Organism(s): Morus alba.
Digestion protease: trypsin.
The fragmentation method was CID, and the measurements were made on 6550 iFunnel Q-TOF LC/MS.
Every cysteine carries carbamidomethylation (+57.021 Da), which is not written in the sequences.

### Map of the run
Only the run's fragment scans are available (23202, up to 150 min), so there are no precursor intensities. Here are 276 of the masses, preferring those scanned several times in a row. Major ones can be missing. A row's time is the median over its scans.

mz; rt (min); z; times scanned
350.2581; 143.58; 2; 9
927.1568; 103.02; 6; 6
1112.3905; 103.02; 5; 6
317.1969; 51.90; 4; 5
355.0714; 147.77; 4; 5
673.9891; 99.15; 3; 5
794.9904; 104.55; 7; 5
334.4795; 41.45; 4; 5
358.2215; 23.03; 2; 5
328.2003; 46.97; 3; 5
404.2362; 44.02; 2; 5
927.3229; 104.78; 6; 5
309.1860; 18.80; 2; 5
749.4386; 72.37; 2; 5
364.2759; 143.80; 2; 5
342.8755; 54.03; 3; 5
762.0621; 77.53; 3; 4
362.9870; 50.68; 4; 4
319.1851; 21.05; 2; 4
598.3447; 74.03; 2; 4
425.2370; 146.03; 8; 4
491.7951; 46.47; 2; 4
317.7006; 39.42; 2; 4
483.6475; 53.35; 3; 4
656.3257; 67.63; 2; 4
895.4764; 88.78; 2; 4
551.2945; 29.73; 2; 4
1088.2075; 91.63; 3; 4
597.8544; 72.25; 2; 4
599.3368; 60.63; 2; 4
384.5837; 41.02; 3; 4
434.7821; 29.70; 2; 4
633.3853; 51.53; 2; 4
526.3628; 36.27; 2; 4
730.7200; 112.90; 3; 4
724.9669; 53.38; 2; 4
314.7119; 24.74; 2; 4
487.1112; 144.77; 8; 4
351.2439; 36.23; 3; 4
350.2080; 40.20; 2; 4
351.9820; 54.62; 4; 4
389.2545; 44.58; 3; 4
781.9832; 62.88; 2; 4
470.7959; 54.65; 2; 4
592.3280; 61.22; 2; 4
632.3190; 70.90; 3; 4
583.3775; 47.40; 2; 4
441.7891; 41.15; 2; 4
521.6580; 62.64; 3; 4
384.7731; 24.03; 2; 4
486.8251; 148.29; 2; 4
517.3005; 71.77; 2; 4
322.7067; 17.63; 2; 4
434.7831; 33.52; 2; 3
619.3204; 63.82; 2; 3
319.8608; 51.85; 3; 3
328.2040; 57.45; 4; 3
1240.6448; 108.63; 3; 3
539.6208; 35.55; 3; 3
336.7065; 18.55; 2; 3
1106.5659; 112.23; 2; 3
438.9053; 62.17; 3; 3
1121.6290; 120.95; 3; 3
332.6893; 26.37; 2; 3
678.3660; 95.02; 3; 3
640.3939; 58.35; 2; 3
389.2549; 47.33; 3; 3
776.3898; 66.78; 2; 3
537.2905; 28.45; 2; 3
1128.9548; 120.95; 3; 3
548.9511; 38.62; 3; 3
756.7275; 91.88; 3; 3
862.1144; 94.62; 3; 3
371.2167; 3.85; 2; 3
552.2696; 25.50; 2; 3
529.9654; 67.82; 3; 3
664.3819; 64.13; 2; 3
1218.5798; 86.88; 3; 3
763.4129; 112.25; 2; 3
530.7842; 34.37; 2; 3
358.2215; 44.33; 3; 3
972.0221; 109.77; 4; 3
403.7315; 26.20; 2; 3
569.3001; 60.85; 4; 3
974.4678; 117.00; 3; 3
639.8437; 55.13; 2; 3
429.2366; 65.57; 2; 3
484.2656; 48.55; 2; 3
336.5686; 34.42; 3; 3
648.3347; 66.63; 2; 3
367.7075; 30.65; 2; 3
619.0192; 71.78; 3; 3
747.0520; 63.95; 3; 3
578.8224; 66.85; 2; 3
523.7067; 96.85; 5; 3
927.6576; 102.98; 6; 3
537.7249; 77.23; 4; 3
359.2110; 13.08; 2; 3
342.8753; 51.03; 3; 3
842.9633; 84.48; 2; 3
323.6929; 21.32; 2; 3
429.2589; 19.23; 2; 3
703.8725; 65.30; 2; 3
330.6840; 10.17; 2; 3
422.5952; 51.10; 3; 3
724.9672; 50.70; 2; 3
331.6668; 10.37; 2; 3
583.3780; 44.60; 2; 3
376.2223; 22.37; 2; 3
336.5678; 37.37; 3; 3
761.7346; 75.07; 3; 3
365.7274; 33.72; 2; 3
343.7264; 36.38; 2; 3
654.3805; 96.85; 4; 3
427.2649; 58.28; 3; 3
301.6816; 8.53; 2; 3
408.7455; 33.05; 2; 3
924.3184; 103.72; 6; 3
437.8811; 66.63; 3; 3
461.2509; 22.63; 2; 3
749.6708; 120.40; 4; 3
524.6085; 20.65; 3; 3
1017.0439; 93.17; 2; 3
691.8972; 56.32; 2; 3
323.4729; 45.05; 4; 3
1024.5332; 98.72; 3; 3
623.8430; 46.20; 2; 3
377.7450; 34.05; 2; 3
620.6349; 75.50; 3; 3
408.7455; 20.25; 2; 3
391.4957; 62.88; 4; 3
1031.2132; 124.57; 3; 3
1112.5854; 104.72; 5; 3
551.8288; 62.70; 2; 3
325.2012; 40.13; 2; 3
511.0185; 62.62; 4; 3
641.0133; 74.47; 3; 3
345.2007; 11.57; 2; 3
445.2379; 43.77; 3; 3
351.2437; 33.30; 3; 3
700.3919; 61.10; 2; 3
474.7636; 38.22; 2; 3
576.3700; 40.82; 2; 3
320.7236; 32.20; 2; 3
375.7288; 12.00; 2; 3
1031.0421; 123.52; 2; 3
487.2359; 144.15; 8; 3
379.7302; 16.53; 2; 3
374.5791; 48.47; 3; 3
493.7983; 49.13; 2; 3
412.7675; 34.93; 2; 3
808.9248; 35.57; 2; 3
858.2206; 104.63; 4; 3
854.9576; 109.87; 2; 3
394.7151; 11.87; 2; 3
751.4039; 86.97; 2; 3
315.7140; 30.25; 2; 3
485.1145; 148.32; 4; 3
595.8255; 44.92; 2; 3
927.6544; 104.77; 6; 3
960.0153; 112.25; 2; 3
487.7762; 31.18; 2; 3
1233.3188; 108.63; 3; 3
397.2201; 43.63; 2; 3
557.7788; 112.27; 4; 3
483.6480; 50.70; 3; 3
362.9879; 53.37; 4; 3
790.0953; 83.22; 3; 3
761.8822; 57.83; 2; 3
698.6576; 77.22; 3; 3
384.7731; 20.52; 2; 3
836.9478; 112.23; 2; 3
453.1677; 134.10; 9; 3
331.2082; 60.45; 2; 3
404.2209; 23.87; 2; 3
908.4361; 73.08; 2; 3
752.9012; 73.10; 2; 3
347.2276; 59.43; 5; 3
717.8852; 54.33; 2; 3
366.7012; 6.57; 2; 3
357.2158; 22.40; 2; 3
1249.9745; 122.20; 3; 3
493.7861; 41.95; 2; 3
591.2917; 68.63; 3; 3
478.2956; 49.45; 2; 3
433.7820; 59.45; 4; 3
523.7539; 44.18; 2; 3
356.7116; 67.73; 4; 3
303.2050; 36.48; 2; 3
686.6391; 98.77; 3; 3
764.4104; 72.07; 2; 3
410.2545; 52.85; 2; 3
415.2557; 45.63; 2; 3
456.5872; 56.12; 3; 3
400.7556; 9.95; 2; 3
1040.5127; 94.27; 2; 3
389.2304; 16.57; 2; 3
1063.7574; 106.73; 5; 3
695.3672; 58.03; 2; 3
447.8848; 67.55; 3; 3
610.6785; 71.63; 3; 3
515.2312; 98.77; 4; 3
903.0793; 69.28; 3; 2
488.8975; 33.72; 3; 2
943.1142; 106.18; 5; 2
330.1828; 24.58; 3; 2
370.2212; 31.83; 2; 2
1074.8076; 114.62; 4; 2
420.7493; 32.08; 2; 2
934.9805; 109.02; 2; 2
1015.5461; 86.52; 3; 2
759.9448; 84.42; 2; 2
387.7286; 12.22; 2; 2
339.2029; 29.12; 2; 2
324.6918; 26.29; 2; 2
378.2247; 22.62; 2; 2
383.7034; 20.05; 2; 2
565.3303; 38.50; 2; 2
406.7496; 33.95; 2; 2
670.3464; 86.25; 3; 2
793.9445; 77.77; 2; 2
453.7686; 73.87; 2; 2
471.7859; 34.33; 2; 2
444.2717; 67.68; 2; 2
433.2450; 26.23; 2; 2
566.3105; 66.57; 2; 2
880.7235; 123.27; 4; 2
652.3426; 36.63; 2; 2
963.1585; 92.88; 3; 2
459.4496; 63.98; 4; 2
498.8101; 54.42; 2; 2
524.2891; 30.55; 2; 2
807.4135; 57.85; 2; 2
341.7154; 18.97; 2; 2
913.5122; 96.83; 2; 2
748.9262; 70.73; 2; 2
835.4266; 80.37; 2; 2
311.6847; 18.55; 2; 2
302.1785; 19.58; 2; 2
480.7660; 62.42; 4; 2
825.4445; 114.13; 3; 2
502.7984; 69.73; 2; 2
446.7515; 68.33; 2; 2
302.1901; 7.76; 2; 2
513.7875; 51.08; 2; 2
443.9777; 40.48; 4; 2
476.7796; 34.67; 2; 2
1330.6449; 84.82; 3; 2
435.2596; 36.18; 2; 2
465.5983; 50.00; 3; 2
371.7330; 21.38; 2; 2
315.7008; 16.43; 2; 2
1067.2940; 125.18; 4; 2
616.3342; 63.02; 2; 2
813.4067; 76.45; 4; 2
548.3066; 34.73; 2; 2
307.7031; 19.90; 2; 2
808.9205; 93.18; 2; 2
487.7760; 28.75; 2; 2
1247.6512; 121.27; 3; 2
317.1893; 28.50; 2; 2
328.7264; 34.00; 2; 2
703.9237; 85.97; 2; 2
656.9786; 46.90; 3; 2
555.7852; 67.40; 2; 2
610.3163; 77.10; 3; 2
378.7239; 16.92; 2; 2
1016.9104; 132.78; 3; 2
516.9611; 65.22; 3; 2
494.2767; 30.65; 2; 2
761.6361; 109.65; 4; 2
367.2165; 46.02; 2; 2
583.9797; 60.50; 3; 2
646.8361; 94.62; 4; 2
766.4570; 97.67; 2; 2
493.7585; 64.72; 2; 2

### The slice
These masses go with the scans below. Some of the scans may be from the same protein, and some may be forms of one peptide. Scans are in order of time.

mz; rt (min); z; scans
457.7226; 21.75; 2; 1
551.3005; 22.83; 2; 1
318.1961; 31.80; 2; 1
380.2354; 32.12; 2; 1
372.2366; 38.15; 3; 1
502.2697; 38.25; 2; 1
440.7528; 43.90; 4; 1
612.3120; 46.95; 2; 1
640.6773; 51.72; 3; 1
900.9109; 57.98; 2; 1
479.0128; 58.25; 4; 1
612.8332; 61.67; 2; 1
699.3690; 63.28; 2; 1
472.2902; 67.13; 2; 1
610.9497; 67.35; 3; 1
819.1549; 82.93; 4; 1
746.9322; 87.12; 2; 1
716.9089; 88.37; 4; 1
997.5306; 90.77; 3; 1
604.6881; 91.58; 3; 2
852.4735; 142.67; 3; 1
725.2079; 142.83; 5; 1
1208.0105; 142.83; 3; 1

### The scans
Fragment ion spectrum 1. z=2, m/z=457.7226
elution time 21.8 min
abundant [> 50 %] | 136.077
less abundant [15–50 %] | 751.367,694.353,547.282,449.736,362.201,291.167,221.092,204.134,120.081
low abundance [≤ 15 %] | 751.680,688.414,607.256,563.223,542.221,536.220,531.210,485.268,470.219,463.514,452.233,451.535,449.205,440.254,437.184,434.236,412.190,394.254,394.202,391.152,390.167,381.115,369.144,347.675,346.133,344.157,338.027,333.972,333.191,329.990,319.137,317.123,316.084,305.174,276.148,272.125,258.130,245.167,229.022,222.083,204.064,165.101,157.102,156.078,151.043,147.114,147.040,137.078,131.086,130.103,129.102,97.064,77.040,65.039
Matched peaks:
147.11: y1 +K
204.13: y2 +G
291.17: y3 +S
362.20: y4 +A
547.28: y6 +NA
694.35: y7 +F
347.68: y7^2
751.37: y8 +G
221.09: b2 +YG
129.10: y1-H2O
536.22: b5-NH3
607.26: b6-NH3
449.21: p-NH3^2
319.14: int(GFN)
344.16: int(NAAS)
120.08: imm. F
136.08: imm. Y
137.08: imm. Y 13C
Peptide: YGFNAASGK
Match probability: 99%
Source protein: a variant or close relative of RuBisCO large subunit-binding protein subunit beta (L484_002945, W9QWD3, Morus notabilis)

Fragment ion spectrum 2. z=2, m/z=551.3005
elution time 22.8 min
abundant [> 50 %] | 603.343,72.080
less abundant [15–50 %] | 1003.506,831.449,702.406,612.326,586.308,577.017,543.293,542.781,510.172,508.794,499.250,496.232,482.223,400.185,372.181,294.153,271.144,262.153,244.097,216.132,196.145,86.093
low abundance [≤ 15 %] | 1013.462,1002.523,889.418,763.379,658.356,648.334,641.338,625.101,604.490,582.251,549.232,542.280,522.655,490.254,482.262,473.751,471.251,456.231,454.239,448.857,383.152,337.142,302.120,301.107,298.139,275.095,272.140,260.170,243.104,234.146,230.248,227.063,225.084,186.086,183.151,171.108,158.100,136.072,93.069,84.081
Matched peaks:
234.15: y2 +SK
490.25: y5 +GQA
603.34: y6 +L
702.41: y7 +V
831.45: y8 +E
1002.52: y10 +GN
271.14: b3 +VGN
400.19: b4 +E
499.25: b5 +V
612.33: b6 +L
216.13: y2-H2O
586.31: y6-NH3
383.15: b4-NH3
482.22: b5-NH3
542.78: p-NH3^2
186.09: int(GQ)
72.08: imm. V
84.08: imm. K-NH3
86.09: imm. L/I
Peptide: VGNEVLGQASK
Match probability: 99%
Source protein: RuBisCO large subunit-binding protein subunit beta (L484_002945, W9QWD3, Morus notabilis)

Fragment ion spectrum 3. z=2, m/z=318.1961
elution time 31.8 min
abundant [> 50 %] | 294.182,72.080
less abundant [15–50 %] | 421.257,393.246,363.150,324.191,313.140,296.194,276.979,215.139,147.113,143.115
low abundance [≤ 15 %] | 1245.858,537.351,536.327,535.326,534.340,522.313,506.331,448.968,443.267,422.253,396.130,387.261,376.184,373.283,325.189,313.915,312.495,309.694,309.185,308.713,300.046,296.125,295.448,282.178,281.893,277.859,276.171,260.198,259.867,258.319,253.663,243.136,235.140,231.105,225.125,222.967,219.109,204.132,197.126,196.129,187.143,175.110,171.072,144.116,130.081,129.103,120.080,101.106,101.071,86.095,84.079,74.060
Matched peaks: none
Peptide: unassigned

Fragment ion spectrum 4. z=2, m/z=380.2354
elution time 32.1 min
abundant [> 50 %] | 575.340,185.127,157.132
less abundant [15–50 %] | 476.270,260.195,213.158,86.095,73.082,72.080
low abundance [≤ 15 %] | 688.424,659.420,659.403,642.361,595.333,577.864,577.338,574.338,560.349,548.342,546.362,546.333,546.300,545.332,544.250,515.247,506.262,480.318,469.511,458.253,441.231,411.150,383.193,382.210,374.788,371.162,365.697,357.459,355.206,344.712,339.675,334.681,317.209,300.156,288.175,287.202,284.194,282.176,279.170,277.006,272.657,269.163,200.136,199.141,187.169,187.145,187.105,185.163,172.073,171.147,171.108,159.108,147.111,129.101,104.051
Matched peaks:
147.11: y1 +K
260.20: y2 +L
476.27: y4 +SE
575.34: y5 +V
288.18: y5^2
688.42: y6 +L
344.71: y6^2
185.13: b2 +AL
284.19: b3 +V
129.10: y1-H2O
458.25: y4-H2O
279.17: y5-H2O^2
595.33: b6-H2O
157.13: a2
185.16: int(LV-CO)
213.16: int(LV)
72.08: imm. V
86.10: imm. L/I
Peptide: ALVSELK
Match probability: 90%
Source protein: RuBisCO large subunit-binding protein subunit beta (L484_002945, W9QWD3, Morus notabilis)

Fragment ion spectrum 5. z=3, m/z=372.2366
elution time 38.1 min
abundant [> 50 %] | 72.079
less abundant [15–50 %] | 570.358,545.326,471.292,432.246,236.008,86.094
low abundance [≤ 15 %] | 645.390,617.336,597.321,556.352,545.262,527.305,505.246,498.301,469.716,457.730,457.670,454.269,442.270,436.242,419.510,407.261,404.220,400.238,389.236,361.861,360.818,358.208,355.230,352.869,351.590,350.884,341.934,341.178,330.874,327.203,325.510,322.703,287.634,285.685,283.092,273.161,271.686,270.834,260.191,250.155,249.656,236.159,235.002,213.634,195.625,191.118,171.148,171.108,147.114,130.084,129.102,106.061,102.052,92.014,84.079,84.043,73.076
Matched peaks:
147.11: y1 +K
432.25: y4 +DAV
545.33: y5 +L
322.70: y6^2 +V
358.21: b3 +KTQ
471.29: b4 +L
570.36: b5 +V
285.69: b5^2
129.10: y1-H2O
130.08: y1-NH3
341.18: b3-NH3
454.27: b4-NH3
72.08: imm. V
86.09: imm. L/I
Peptide: KTQLVLDAVK
Match probability: 90%
Source protein: a variant or close relative of Putative oxidoreductase (L484_016460, W9QXT2, Morus notabilis)

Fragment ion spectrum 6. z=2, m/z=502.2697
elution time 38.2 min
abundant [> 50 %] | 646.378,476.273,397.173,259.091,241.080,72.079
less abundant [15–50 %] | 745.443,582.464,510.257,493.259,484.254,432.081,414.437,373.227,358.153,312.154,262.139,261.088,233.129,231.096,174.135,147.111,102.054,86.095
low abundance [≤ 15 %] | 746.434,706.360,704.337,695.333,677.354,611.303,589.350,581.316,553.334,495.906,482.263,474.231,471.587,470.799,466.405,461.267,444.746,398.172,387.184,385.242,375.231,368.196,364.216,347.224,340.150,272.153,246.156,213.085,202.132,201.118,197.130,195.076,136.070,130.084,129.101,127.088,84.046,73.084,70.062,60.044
Matched peaks:
147.11: y1 +K
262.14: y2 +D
476.27: y4 +TL
589.35: y5 +L
646.38: y6 +G
745.44: y7 +V
373.23: y7^2
259.09: b2 +EE
129.10: y1-H2O
130.08: y1-NH3
364.22: y7-H2O^2
241.08: b2-H2O
340.15: b3-H2O
397.17: b4-H2O
510.26: b5-H2O
611.30: b6-H2O
102.05: a1
231.10: a2
493.26: p-H2O^2
385.24: int(GLTL)
72.08: imm. V
86.10: imm. L/I
Peptide: EEVGLTLDK
Match probability: 99%
Source protein: RuBisCO large subunit-binding protein subunit beta (L484_002945, W9QWD3, Morus notabilis)

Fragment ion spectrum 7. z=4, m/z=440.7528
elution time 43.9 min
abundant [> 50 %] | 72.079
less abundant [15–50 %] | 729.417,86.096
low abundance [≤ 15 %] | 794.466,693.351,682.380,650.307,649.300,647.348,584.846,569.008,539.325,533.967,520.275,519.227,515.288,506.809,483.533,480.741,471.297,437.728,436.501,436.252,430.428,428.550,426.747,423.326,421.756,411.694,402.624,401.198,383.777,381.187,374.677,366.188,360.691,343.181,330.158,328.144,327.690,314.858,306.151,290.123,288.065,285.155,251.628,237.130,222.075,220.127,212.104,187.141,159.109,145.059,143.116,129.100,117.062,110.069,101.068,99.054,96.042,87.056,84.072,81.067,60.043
Matched peaks:
515.29: y4
729.42: y6 +TL
421.76: y7^2 +I
471.30: y8^2 +V
506.81: y9^2 +A
584.85: y11^2 +GV
145.06: b2 +GS
381.19: b4 +VH
649.30: b7 +PNG
129.10: y1-H2O
401.20: b9-H2O^2
436.25: p-H2O^4
237.13: int(VH)
60.04: imm. S
72.08: imm. V
86.10: imm. L/I
87.06: imm. N
110.07: imm. H
Peptide: GSVHPNGVAVITLDRPK
Match probability: 99%
Source protein: 3-hydroxyisobutyryl-CoA hydrolase (L484_020850, W9QGV5, Morus notabilis)

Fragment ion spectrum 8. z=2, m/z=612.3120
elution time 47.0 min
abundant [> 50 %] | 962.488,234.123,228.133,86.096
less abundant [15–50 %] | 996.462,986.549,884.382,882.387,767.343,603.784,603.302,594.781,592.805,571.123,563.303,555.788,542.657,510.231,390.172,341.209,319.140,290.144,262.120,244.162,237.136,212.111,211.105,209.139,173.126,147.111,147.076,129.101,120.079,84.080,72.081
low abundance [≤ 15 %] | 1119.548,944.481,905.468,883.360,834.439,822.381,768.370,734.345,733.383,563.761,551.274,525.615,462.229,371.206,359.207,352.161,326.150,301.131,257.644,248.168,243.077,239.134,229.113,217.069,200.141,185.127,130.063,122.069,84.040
Matched peaks:
147.11: y1 +K
244.16: y2 +P
733.38: y6
834.44: y7 +T
905.47: y8 +A
962.49: y9 +G
262.12: b2 +NF
319.14: b3 +G
390.17: b4 +A
767.34: b7 +TEF
129.10: y1-H2O
944.48: y9-H2O
301.13: b3-H2O
234.12: a2
603.30: p-H2O^2
603.78: p-NH3^2
72.08: imm. V
84.08: imm. K-NH3
120.08: imm. F
Peptide: NFGATEFVNPK
Match probability: 90%
Source protein: S-(hydroxymethyl)glutathione dehydrogenase (L484_015899, W9QX22, Morus notabilis)

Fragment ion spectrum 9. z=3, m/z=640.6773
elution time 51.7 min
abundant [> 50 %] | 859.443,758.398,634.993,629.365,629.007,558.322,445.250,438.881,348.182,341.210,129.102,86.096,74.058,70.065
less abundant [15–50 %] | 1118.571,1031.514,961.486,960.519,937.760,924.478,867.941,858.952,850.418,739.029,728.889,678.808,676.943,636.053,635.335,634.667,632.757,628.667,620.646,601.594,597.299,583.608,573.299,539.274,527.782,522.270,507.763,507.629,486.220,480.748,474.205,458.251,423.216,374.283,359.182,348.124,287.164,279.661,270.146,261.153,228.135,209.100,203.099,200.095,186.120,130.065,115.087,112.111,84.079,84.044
Matched peaks:
261.15: y3 +GGK
348.18: y4 +S
558.32: y6 +PL
279.66: y6^2
629.37: y7 +A
758.40: y8 +E
859.44: y9 +T
480.75: y10^2 +T
1031.51: y11 +A
1118.57: y12 +S
867.94: y18^2
186.12: b2 +GK
228.14: b5^2 +PAT
445.25: b9^2
960.52: b10 +A
858.95: b18^2
129.10: y1-H2O
507.76: y11-NH3^2
522.27: b11-H2O^2
573.30: b12-NH3^2
850.42: b18-NH3^2
634.67: p-H2O^3
634.99: p-NH3^3
70.07: imm. P
84.04: imm. E-H2O
86.10: imm. L/I
Peptide: GKPATFSISATTEAPLSGGK
Match probability: 99%
Source protein: MD-2-related lipid-recognition domain-containing protein (L484_016908, W9S3M5, Morus notabilis)

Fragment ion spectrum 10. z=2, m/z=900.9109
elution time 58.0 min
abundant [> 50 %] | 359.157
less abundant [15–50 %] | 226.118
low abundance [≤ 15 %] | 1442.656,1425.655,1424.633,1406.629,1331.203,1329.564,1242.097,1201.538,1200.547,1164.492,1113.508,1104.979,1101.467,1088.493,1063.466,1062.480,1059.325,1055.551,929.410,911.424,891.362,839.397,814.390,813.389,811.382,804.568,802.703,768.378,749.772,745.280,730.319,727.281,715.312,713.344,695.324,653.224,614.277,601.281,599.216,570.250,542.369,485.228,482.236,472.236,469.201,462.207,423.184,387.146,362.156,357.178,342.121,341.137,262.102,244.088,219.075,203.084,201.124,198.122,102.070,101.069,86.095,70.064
Matched peaks:
262.10: y2 +QD
359.16: y3 +P
472.24: y4 +I
601.28: y5 +E
1088.49: y10
357.18: b3 +DLQ
485.23: b4 +Q
614.28: b5 +E
713.34: b6 +V
814.39: b7 +T
929.41: b8 +D
1101.47: b10 +GD
1200.55: b11 +V
1329.56: b12 +E
1442.66: b13 +I
244.09: y2-H2O
695.32: b6-H2O
911.42: b8-H2O
1424.63: b13-H2O
1425.66: b13-NH3
201.12: a2
198.12: int(PQ-CO)
226.12: int(PQ)
70.06: imm. P
86.10: imm. L/I
Peptide: DLQQEVTDGDVEIPQD
Match probability: 99%
Source protein: 60S ribosomal protein L12 (L484_007651, W9R6G5, Morus notabilis)

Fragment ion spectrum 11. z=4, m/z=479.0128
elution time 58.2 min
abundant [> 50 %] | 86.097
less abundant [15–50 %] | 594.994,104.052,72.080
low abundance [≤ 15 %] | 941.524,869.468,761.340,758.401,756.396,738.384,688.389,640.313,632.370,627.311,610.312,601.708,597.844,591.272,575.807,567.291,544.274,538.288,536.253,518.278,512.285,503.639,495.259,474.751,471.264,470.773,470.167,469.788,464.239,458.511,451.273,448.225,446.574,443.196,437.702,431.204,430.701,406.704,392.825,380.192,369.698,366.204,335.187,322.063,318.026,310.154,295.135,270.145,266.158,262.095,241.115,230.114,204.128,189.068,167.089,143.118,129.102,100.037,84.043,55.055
Matched peaks:
335.19: y7^2
756.40: y8 +S
869.47: y9 +L
470.77: y10^2 +A
189.07: b2 +MG
761.34: b7
129.10: y1-H2O
538.29: y5-NH3
738.38: y8-H2O
369.70: y8-H2O^2
474.75: p-NH3^4
72.08: imm. V
84.04: imm. E-H2O
86.10: imm. L/I
104.05: imm. M
Peptide: MGLSDKEIVALSGGHTLGK
Match probability: 80%
Source protein: L-ascorbate peroxidase (L484_026654, W9T0Q6, Morus notabilis), if the peptide is right

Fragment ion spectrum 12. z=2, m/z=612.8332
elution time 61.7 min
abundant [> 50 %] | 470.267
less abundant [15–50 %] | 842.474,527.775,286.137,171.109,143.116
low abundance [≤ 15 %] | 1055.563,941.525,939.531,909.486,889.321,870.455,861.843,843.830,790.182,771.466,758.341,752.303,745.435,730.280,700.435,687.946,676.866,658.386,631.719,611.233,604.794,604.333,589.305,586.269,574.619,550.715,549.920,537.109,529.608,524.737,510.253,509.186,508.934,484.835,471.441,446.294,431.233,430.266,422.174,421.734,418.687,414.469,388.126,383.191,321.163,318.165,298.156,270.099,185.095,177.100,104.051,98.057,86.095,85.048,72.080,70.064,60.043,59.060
Matched peaks:
745.44: y7
842.47: y8 +P
421.73: y8^2
939.53: y9 +P
470.27: y9^2
286.14: b3 +VDA
383.19: b4 +P
604.33: p-NH3^2
70.06: imm. P
72.08: imm. V
Peptide: VDAPPADKGKAR
Match probability: 70%
Could also be: VADPPADKGKAR, probability 5%
The order of two neighbouring residues is in doubt.
Source protein: Uncharacterized protein (L484_005777, W9SBI7, Morus notabilis), if the peptide is right

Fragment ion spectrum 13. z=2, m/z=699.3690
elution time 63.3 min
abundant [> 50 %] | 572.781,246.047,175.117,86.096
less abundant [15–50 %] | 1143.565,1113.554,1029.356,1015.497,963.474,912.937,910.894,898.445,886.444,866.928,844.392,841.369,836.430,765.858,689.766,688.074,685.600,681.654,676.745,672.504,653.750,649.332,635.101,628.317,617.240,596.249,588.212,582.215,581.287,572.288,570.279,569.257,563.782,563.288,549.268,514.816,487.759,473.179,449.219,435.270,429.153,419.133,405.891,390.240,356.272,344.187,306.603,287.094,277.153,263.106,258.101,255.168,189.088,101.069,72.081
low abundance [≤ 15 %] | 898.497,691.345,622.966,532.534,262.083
Matched peaks:
175.12: y1 +R
435.27: y3 +FL
886.44: y7
1015.50: y8 +E
1143.57: y9 +Q
572.29: y9^2
255.17: b2 +[Formyl]-LI
649.33: b5 +QEH
86.10: imm. L/I
101.07: imm. Q
Peptide: [Formyl]-LIQEHQADFLR
Match probability: 75%
Source protein: Ubiquitin receptor RAD23 (L484_008644, W9SB85, Morus notabilis), if the peptide is right

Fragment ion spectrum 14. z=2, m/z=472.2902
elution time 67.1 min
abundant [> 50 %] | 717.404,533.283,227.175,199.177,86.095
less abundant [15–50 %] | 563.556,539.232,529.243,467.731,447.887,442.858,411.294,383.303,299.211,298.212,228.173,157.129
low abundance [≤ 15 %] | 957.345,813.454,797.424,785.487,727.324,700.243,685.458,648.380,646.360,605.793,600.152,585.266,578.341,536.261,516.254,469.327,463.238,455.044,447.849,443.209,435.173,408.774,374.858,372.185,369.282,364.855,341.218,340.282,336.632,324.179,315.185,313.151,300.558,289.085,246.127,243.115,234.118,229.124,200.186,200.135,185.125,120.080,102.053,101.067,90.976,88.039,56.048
Matched peaks:
533.28: y4
646.36: y5 +I
717.40: y6 +A
227.18: b2 +LL
298.21: b3 +A
411.29: b4 +I
516.25: y4-NH3
813.45: y7-NH3
199.18: a2
383.30: a4
86.10: imm. L/I
120.08: imm. F
Peptide: LLAIPNFR
Match probability: 80%
Source protein: Protein STRUBBELIG-RECEPTOR FAMILY 3 (L484_022166, W9R848, Morus notabilis), if the peptide is right

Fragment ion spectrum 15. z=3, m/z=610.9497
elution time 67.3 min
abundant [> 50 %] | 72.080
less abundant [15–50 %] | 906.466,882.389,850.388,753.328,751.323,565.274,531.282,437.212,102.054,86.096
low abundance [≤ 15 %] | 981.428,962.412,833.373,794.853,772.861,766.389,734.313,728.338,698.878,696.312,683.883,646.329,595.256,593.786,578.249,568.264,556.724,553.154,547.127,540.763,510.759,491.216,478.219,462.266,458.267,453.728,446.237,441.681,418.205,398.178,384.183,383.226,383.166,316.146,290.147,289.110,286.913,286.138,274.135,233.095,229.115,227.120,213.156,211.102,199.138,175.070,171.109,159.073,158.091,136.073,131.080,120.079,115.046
Matched peaks:
290.15: y2 +DR
437.21: y3 +F
565.27: y4 +Q
696.31: y5 +M
753.33: y6 +G
882.39: y7 +E
981.43: y8 +V
540.76: y9^2 +V
751.32: b7
850.39: b8 +V
158.09: y1-NH3
274.14: y4-H2O^2
734.31: b7-NH3
833.37: b8-NH3
131.08: a2
286.14: int(VEG)
72.08: imm. V
86.10: imm. L/I
102.05: imm. E
120.08: imm. F
136.07: imm. Y
Peptide: SADNSLYVVEGMQFDR
Match probability: 99%
Source protein: RuBisCO large subunit-binding protein subunit beta (L484_002945, W9QWD3, Morus notabilis)

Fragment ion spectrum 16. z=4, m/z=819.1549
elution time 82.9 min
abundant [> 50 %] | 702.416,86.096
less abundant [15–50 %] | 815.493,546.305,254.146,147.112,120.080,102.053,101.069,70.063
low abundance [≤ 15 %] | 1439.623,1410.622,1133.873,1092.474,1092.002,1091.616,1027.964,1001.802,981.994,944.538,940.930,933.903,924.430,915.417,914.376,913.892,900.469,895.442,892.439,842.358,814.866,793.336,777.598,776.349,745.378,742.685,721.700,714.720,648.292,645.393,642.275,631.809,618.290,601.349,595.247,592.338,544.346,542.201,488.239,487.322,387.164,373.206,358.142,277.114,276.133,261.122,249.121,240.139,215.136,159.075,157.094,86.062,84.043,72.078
Matched peaks:
147.11: y1 +K
487.32: y4 +QVI
544.35: y5 +G
645.39: y6 +T
702.42: y7 +G
815.49: y8 +L
944.54: y9 +E
1091.62: y10 +F
546.31: y10^2
159.08: b2 +GT
373.21: b4 +LT
488.24: b5 +D
745.38: b8 +GTV
892.44: b9 +F
1027.96: b19^2
1092.00: b20^2 +Q
254.15: b3-H2O
913.89: b17-H2O^2
914.38: b17-NH3^2
276.13: int(QF)
70.06: imm. P
72.08: imm. V
84.04: imm. E-H2O
86.10: imm. L/I
101.07: imm. Q
120.08: imm. F
Peptide: GTLTDGTVFDSSYDRNDPIQFELGTGQVIK
Match probability: 90%
Source protein: peptidylprolyl isomerase (L484_015820, W9RP68, Morus notabilis)

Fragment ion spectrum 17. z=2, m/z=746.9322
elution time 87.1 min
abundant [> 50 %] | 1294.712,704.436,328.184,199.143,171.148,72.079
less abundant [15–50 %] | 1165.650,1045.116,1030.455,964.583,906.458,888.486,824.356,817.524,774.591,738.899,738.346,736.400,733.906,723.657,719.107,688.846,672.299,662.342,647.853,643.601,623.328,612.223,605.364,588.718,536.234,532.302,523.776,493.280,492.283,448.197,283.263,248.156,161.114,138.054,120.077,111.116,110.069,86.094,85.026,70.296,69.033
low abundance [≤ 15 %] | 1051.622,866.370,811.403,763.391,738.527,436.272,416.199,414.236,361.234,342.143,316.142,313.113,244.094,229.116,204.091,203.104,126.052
Matched peaks:
248.16: y2 +TK
492.28: y4 +MI
605.36: y5 +I
704.44: y6 +V
817.52: y7 +I
964.58: y8 +F
1051.62: y9 +S
1165.65: y10 +N
1294.71: y11 +E
647.85: y11^2
199.14: b2 +VV
328.18: b3 +E
888.49: b8
171.15: a2
229.12: int(VE)
72.08: imm. V
86.09: imm. L/I
120.08: imm. F
Peptide: VVENSFIVIMITK
Match probability: 99%
Source protein: Ubiquitin receptor RAD23 (L484_008644, W9SB85, Morus notabilis)

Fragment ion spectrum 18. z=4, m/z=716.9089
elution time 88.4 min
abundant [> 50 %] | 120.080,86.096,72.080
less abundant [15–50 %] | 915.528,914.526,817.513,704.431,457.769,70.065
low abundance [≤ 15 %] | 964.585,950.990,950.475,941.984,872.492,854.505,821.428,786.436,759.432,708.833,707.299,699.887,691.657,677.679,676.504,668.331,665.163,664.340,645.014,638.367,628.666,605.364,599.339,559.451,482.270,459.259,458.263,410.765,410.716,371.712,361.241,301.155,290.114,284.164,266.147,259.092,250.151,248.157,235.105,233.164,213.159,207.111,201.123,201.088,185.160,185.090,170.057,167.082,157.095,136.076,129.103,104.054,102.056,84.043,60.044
Matched peaks:
248.16: y2 +TK
361.24: y3 +I
605.36: y5 +IM
704.43: y6 +V
817.51: y7 +I
964.59: y8 +F
213.16: b2 +VL
872.49: b23^3
185.16: a2
459.26: int(IMIT)
60.04: imm. S
72.08: imm. V
84.04: imm. E-H2O
86.10: imm. L/I
102.06: imm. E
104.05: imm. M
120.08: imm. F
Peptide: VLKDVTTLEENKVVENSFIVIMITK picked at isotope +2
Match probability: 85%
Source protein: a variant or close relative of Ubiquitin receptor RAD23 (L484_008644, W9SB85, Morus notabilis)

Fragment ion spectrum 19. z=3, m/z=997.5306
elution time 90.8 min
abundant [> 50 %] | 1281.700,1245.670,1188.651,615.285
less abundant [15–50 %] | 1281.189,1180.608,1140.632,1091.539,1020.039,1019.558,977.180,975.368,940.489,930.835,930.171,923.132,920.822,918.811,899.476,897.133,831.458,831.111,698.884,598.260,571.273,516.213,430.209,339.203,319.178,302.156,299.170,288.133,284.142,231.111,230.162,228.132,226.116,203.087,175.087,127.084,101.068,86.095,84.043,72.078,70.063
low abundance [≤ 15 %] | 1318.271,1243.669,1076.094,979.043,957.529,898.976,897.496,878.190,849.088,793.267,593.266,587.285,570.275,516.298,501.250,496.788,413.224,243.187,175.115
Matched peaks:
898.98: y15^2
1019.56: y17^2 +LQ
1076.09: y18^2 +I
1188.65: y20^2 +PQ
1245.67: y21^2 +N
1281.19: y22^2 +A
930.17: y24^3 +VQ
203.09: b2 +AM
302.16: b3 +V
430.21: b4 +Q
501.25: b5 +A
615.29: b6 +N
284.14: b3-H2O
598.26: b6-NH3
175.09: a2
299.17: int(VQA)
339.20: int(PQI)
70.06: imm. P
72.08: imm. V
86.10: imm. L/I
899.48: y15^2 13C
1281.70: y22^2 13C
Peptide: AMVQANPQILQPMLQE[Methyl]LGKQNPQLMR
Match probability: 30%
Could also be: AMVQANPQILQPMLQELGK[Methyl]QNPQLMR, probability 10%
Positional isomers that this scan does not fully resolve.
Source protein: Ubiquitin receptor RAD23 (L484_008644, W9SB85, Morus notabilis), if the peptide is right

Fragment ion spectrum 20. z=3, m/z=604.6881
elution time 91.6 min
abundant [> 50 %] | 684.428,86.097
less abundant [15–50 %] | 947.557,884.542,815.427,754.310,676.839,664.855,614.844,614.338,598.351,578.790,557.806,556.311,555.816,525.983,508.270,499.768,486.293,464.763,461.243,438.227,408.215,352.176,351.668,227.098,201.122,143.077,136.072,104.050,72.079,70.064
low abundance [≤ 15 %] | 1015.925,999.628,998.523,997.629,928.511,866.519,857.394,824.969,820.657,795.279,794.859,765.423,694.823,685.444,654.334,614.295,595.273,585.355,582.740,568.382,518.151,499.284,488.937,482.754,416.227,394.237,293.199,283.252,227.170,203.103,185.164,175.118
Matched peaks:
486.29: y4
585.36: y5 +V
684.43: y6 +V
884.54: y8 +SI
997.63: y9 +L
351.67: b6^2
815.43: b7 +I
408.22: b7^2
928.51: b8 +L
464.76: b8^2
508.27: b9^2 +S
614.34: b11^2 +IV
866.52: y8-H2O
998.52: b9-NH3
499.77: b9-NH3^2
555.82: b10-H2O^2
556.31: b10-NH3^2
824.97: b15-NH3^2
201.12: int(LS)
70.06: imm. P
72.08: imm. V
86.10: imm. L/I
104.05: imm. M
Peptide: YRPGMPILSIVVPEIK
Match probability: 90%
Source protein: Pyruvate kinase (L484_002343, W9RZ26, Morus notabilis)

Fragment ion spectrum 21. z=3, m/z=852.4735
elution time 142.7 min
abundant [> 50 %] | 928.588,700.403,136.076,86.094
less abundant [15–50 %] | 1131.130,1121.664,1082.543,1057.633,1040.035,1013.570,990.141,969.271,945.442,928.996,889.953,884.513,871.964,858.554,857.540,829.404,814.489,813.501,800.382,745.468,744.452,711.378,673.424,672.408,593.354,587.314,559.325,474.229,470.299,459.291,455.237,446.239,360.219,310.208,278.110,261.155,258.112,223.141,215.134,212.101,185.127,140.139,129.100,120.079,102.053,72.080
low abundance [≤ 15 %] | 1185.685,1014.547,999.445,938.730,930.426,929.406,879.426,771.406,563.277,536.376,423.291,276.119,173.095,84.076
Matched peaks:
261.16: y2 +NK
360.22: y3 +V
459.29: y4 +V
673.42: y6 +TL
744.45: y7 +A
857.54: y8 +L
928.59: y9 +A
1057.63: y10 +E
1185.69: y11 +Q
593.35: y11^2
871.96: y16^2
278.11: b3 +GGY
474.23: b5 +PV
587.31: b6 +L
700.40: b7 +I
813.50: b8 +I
884.51: b9 +A
1013.57: b10 +E
1131.13: y21-NH3^2
446.24: a5
559.33: a6
672.41: a7
185.13: int(IA)
72.08: imm. V
86.09: imm. L/I
136.08: imm. Y
Peptide: GGYPVLIIAEDIEQEALATLVVNK
Match probability: 99%
Source protein: RuBisCO large subunit-binding protein subunit beta (L484_002945, W9QWD3, Morus notabilis)

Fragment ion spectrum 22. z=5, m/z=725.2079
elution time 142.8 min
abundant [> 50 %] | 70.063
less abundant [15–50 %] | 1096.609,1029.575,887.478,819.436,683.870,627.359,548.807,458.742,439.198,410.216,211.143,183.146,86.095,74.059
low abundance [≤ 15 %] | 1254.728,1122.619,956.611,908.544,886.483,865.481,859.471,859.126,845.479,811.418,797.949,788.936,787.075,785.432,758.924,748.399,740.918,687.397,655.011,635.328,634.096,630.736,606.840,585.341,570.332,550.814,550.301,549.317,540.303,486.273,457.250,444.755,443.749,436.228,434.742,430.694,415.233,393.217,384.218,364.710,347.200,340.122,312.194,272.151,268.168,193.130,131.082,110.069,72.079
Matched peaks:
457.25: y4
570.33: y5 +I
627.36: y6 +G
364.71: y7^2 +T
785.43: y8 +G
393.22: y8^2
886.48: y9 +T
443.75: y9^2
1096.61: y11 +PI
548.81: y11^2
340.12: b3 +DSH
439.20: b4 +V
748.40: b7 +PVL
819.44: b8 +A
410.22: b8^2
458.74: b9^2 +P
1029.58: b10 +L
384.22: y8-H2O^2
434.74: y9-H2O^2
540.30: y11-NH3^2
211.14: int(PL)
268.17: int(PIG)
312.19: int(TIP)
415.23: int(PIGF)
486.27: int(PIGFA)
585.34: int(PIGFAV)
70.06: imm. P
72.08: imm. V
74.06: imm. T
86.10: imm. L/I
110.07: imm. H
Peptide: DSHVPVLAPLPIGFAVFMVHLATIPITGTGINPAR
Match probability: 90%
Source protein: a variant or close relative of Aquaporin PIP2-7 (L484_008370, W9RXC2, Morus notabilis)

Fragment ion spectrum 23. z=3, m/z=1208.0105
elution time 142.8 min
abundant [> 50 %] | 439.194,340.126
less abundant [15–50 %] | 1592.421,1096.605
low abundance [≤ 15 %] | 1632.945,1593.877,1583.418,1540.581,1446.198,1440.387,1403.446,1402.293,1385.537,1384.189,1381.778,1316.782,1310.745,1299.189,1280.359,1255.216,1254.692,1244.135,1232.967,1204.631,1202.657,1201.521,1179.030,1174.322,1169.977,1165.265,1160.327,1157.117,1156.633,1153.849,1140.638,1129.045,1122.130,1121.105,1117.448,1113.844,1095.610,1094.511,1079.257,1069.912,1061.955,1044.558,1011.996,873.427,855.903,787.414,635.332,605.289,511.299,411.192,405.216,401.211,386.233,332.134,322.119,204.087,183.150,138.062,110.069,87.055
The same neutral mass as scan 22, at another charge and at about the same time. The peaks in common include that scan's b3, b4 and y11.
Matched peaks:
1096.61: y11
1310.75: y13 +TI
1381.78: y14 +A
1402.29: y27^2
1592.42: y31^2
340.13: b3 +DSH
439.19: b4 +V
1121.11: b21^2
1156.63: b22^2 +A
1583.42: y31-H2O^2
1632.95: y32-H2O^2
322.12: b3-H2O
401.21: b8-H2O^2
1254.69: b24-H2O^2
87.06: imm. N
110.07: imm. H
Peptide: DSHVPVLAPLPIGFAVFMVHLATIPITGTGINPAR
Match probability: 60%
Source protein: a variant or close relative of Aquaporin PIP2-7 (L484_008370, W9RXC2, Morus notabilis), if the peptide is right

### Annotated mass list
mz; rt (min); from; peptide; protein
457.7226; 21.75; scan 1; YGFNAASGK; a variant or close relative of RuBisCO large subunit-binding protein subunit beta (W9QWD3)
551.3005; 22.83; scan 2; VGNEVLGQASK; RuBisCO large subunit-binding protein subunit beta (W9QWD3)
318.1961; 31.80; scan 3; unknown; -
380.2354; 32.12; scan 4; ALVSELK; RuBisCO large subunit-binding protein subunit beta (W9QWD3)
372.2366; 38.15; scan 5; KTQLVLDAVK; a variant or close relative of Putative oxidoreductase (W9QXT2)
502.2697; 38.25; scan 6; EEVGLTLDK; RuBisCO large subunit-binding protein subunit beta (W9QWD3)
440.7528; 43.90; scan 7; GSVHPNGVAVITLDRPK; 3-hydroxyisobutyryl-CoA hydrolase (W9QGV5)
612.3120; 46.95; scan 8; NFGATEFVNPK; S-(hydroxymethyl)glutathione dehydrogenase (W9QX22)
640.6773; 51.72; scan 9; GKPATFSISATTEAPLSGGK; MD-2-related lipid-recognition domain-containing protein (W9S3M5)
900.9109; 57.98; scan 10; DLQQEVTDGDVEIPQD; 60S ribosomal protein L12 (W9R6G5)
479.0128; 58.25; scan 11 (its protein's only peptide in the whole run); MGLSDKEIVALSGGHTLGK (uncertain); L-ascorbate peroxidase (W9T0Q6), if the peptide is right (rests on one peptide)
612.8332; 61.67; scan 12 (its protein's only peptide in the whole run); VDAPPADKGKAR (uncertain); Uncharacterized protein (W9SBI7), if the peptide is right (rests on one peptide)
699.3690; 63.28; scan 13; [Formyl]-LIQEHQADFLR (uncertain); Ubiquitin receptor RAD23 (W9SB85), if the peptide is right
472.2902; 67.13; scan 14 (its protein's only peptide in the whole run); LLAIPNFR (uncertain); Protein STRUBBELIG-RECEPTOR FAMILY 3 (W9R848), if the peptide is right (rests on one peptide)
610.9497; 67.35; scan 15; SADNSLYVVEGMQFDR; RuBisCO large subunit-binding protein subunit beta (W9QWD3)
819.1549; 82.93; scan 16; GTLTDGTVFDSSYDRNDPIQFELGTGQVIK; peptidylprolyl isomerase (W9RP68)
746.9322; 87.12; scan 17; VVENSFIVIMITK; Ubiquitin receptor RAD23 (W9SB85)
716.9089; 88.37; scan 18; VLKDVTTLEENKVVENSFIVIMITK picked at isotope +2; a variant or close relative of Ubiquitin receptor RAD23 (W9SB85)
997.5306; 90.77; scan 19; AMVQANPQILQPMLQE[Methyl]LGKQNPQLMR (only a guess); Ubiquitin receptor RAD23 (W9SB85), if the peptide is right
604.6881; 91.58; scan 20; YRPGMPILSIVVPEIK; Pyruvate kinase (W9RZ26)
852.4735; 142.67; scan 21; GGYPVLIIAEDIEQEALATLVVNK; RuBisCO large subunit-binding protein subunit beta (W9QWD3)
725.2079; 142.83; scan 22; DSHVPVLAPLPIGFAVFMVHLATIPITGTGINPAR; a variant or close relative of Aquaporin PIP2-7 (W9RXC2)
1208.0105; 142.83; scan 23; DSHVPVLAPLPIGFAVFMVHLATIPITGTGINPAR (uncertain); a variant or close relative of Aquaporin PIP2-7 (W9RXC2), if the peptide is right

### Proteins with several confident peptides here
- Scans 1, 2, 4, 6, 15 and 21: 6 peptides of RuBisCO large subunit-binding protein subunit beta (L484_002945, W9QWD3, Morus notabilis) or of its close relatives.
- Scans 17 and 18: 2 peptides of Ubiquitin receptor RAD23 (L484_008644, W9SB85, Morus notabilis) or of its close relatives. Scans 13 and 19 may belong here too.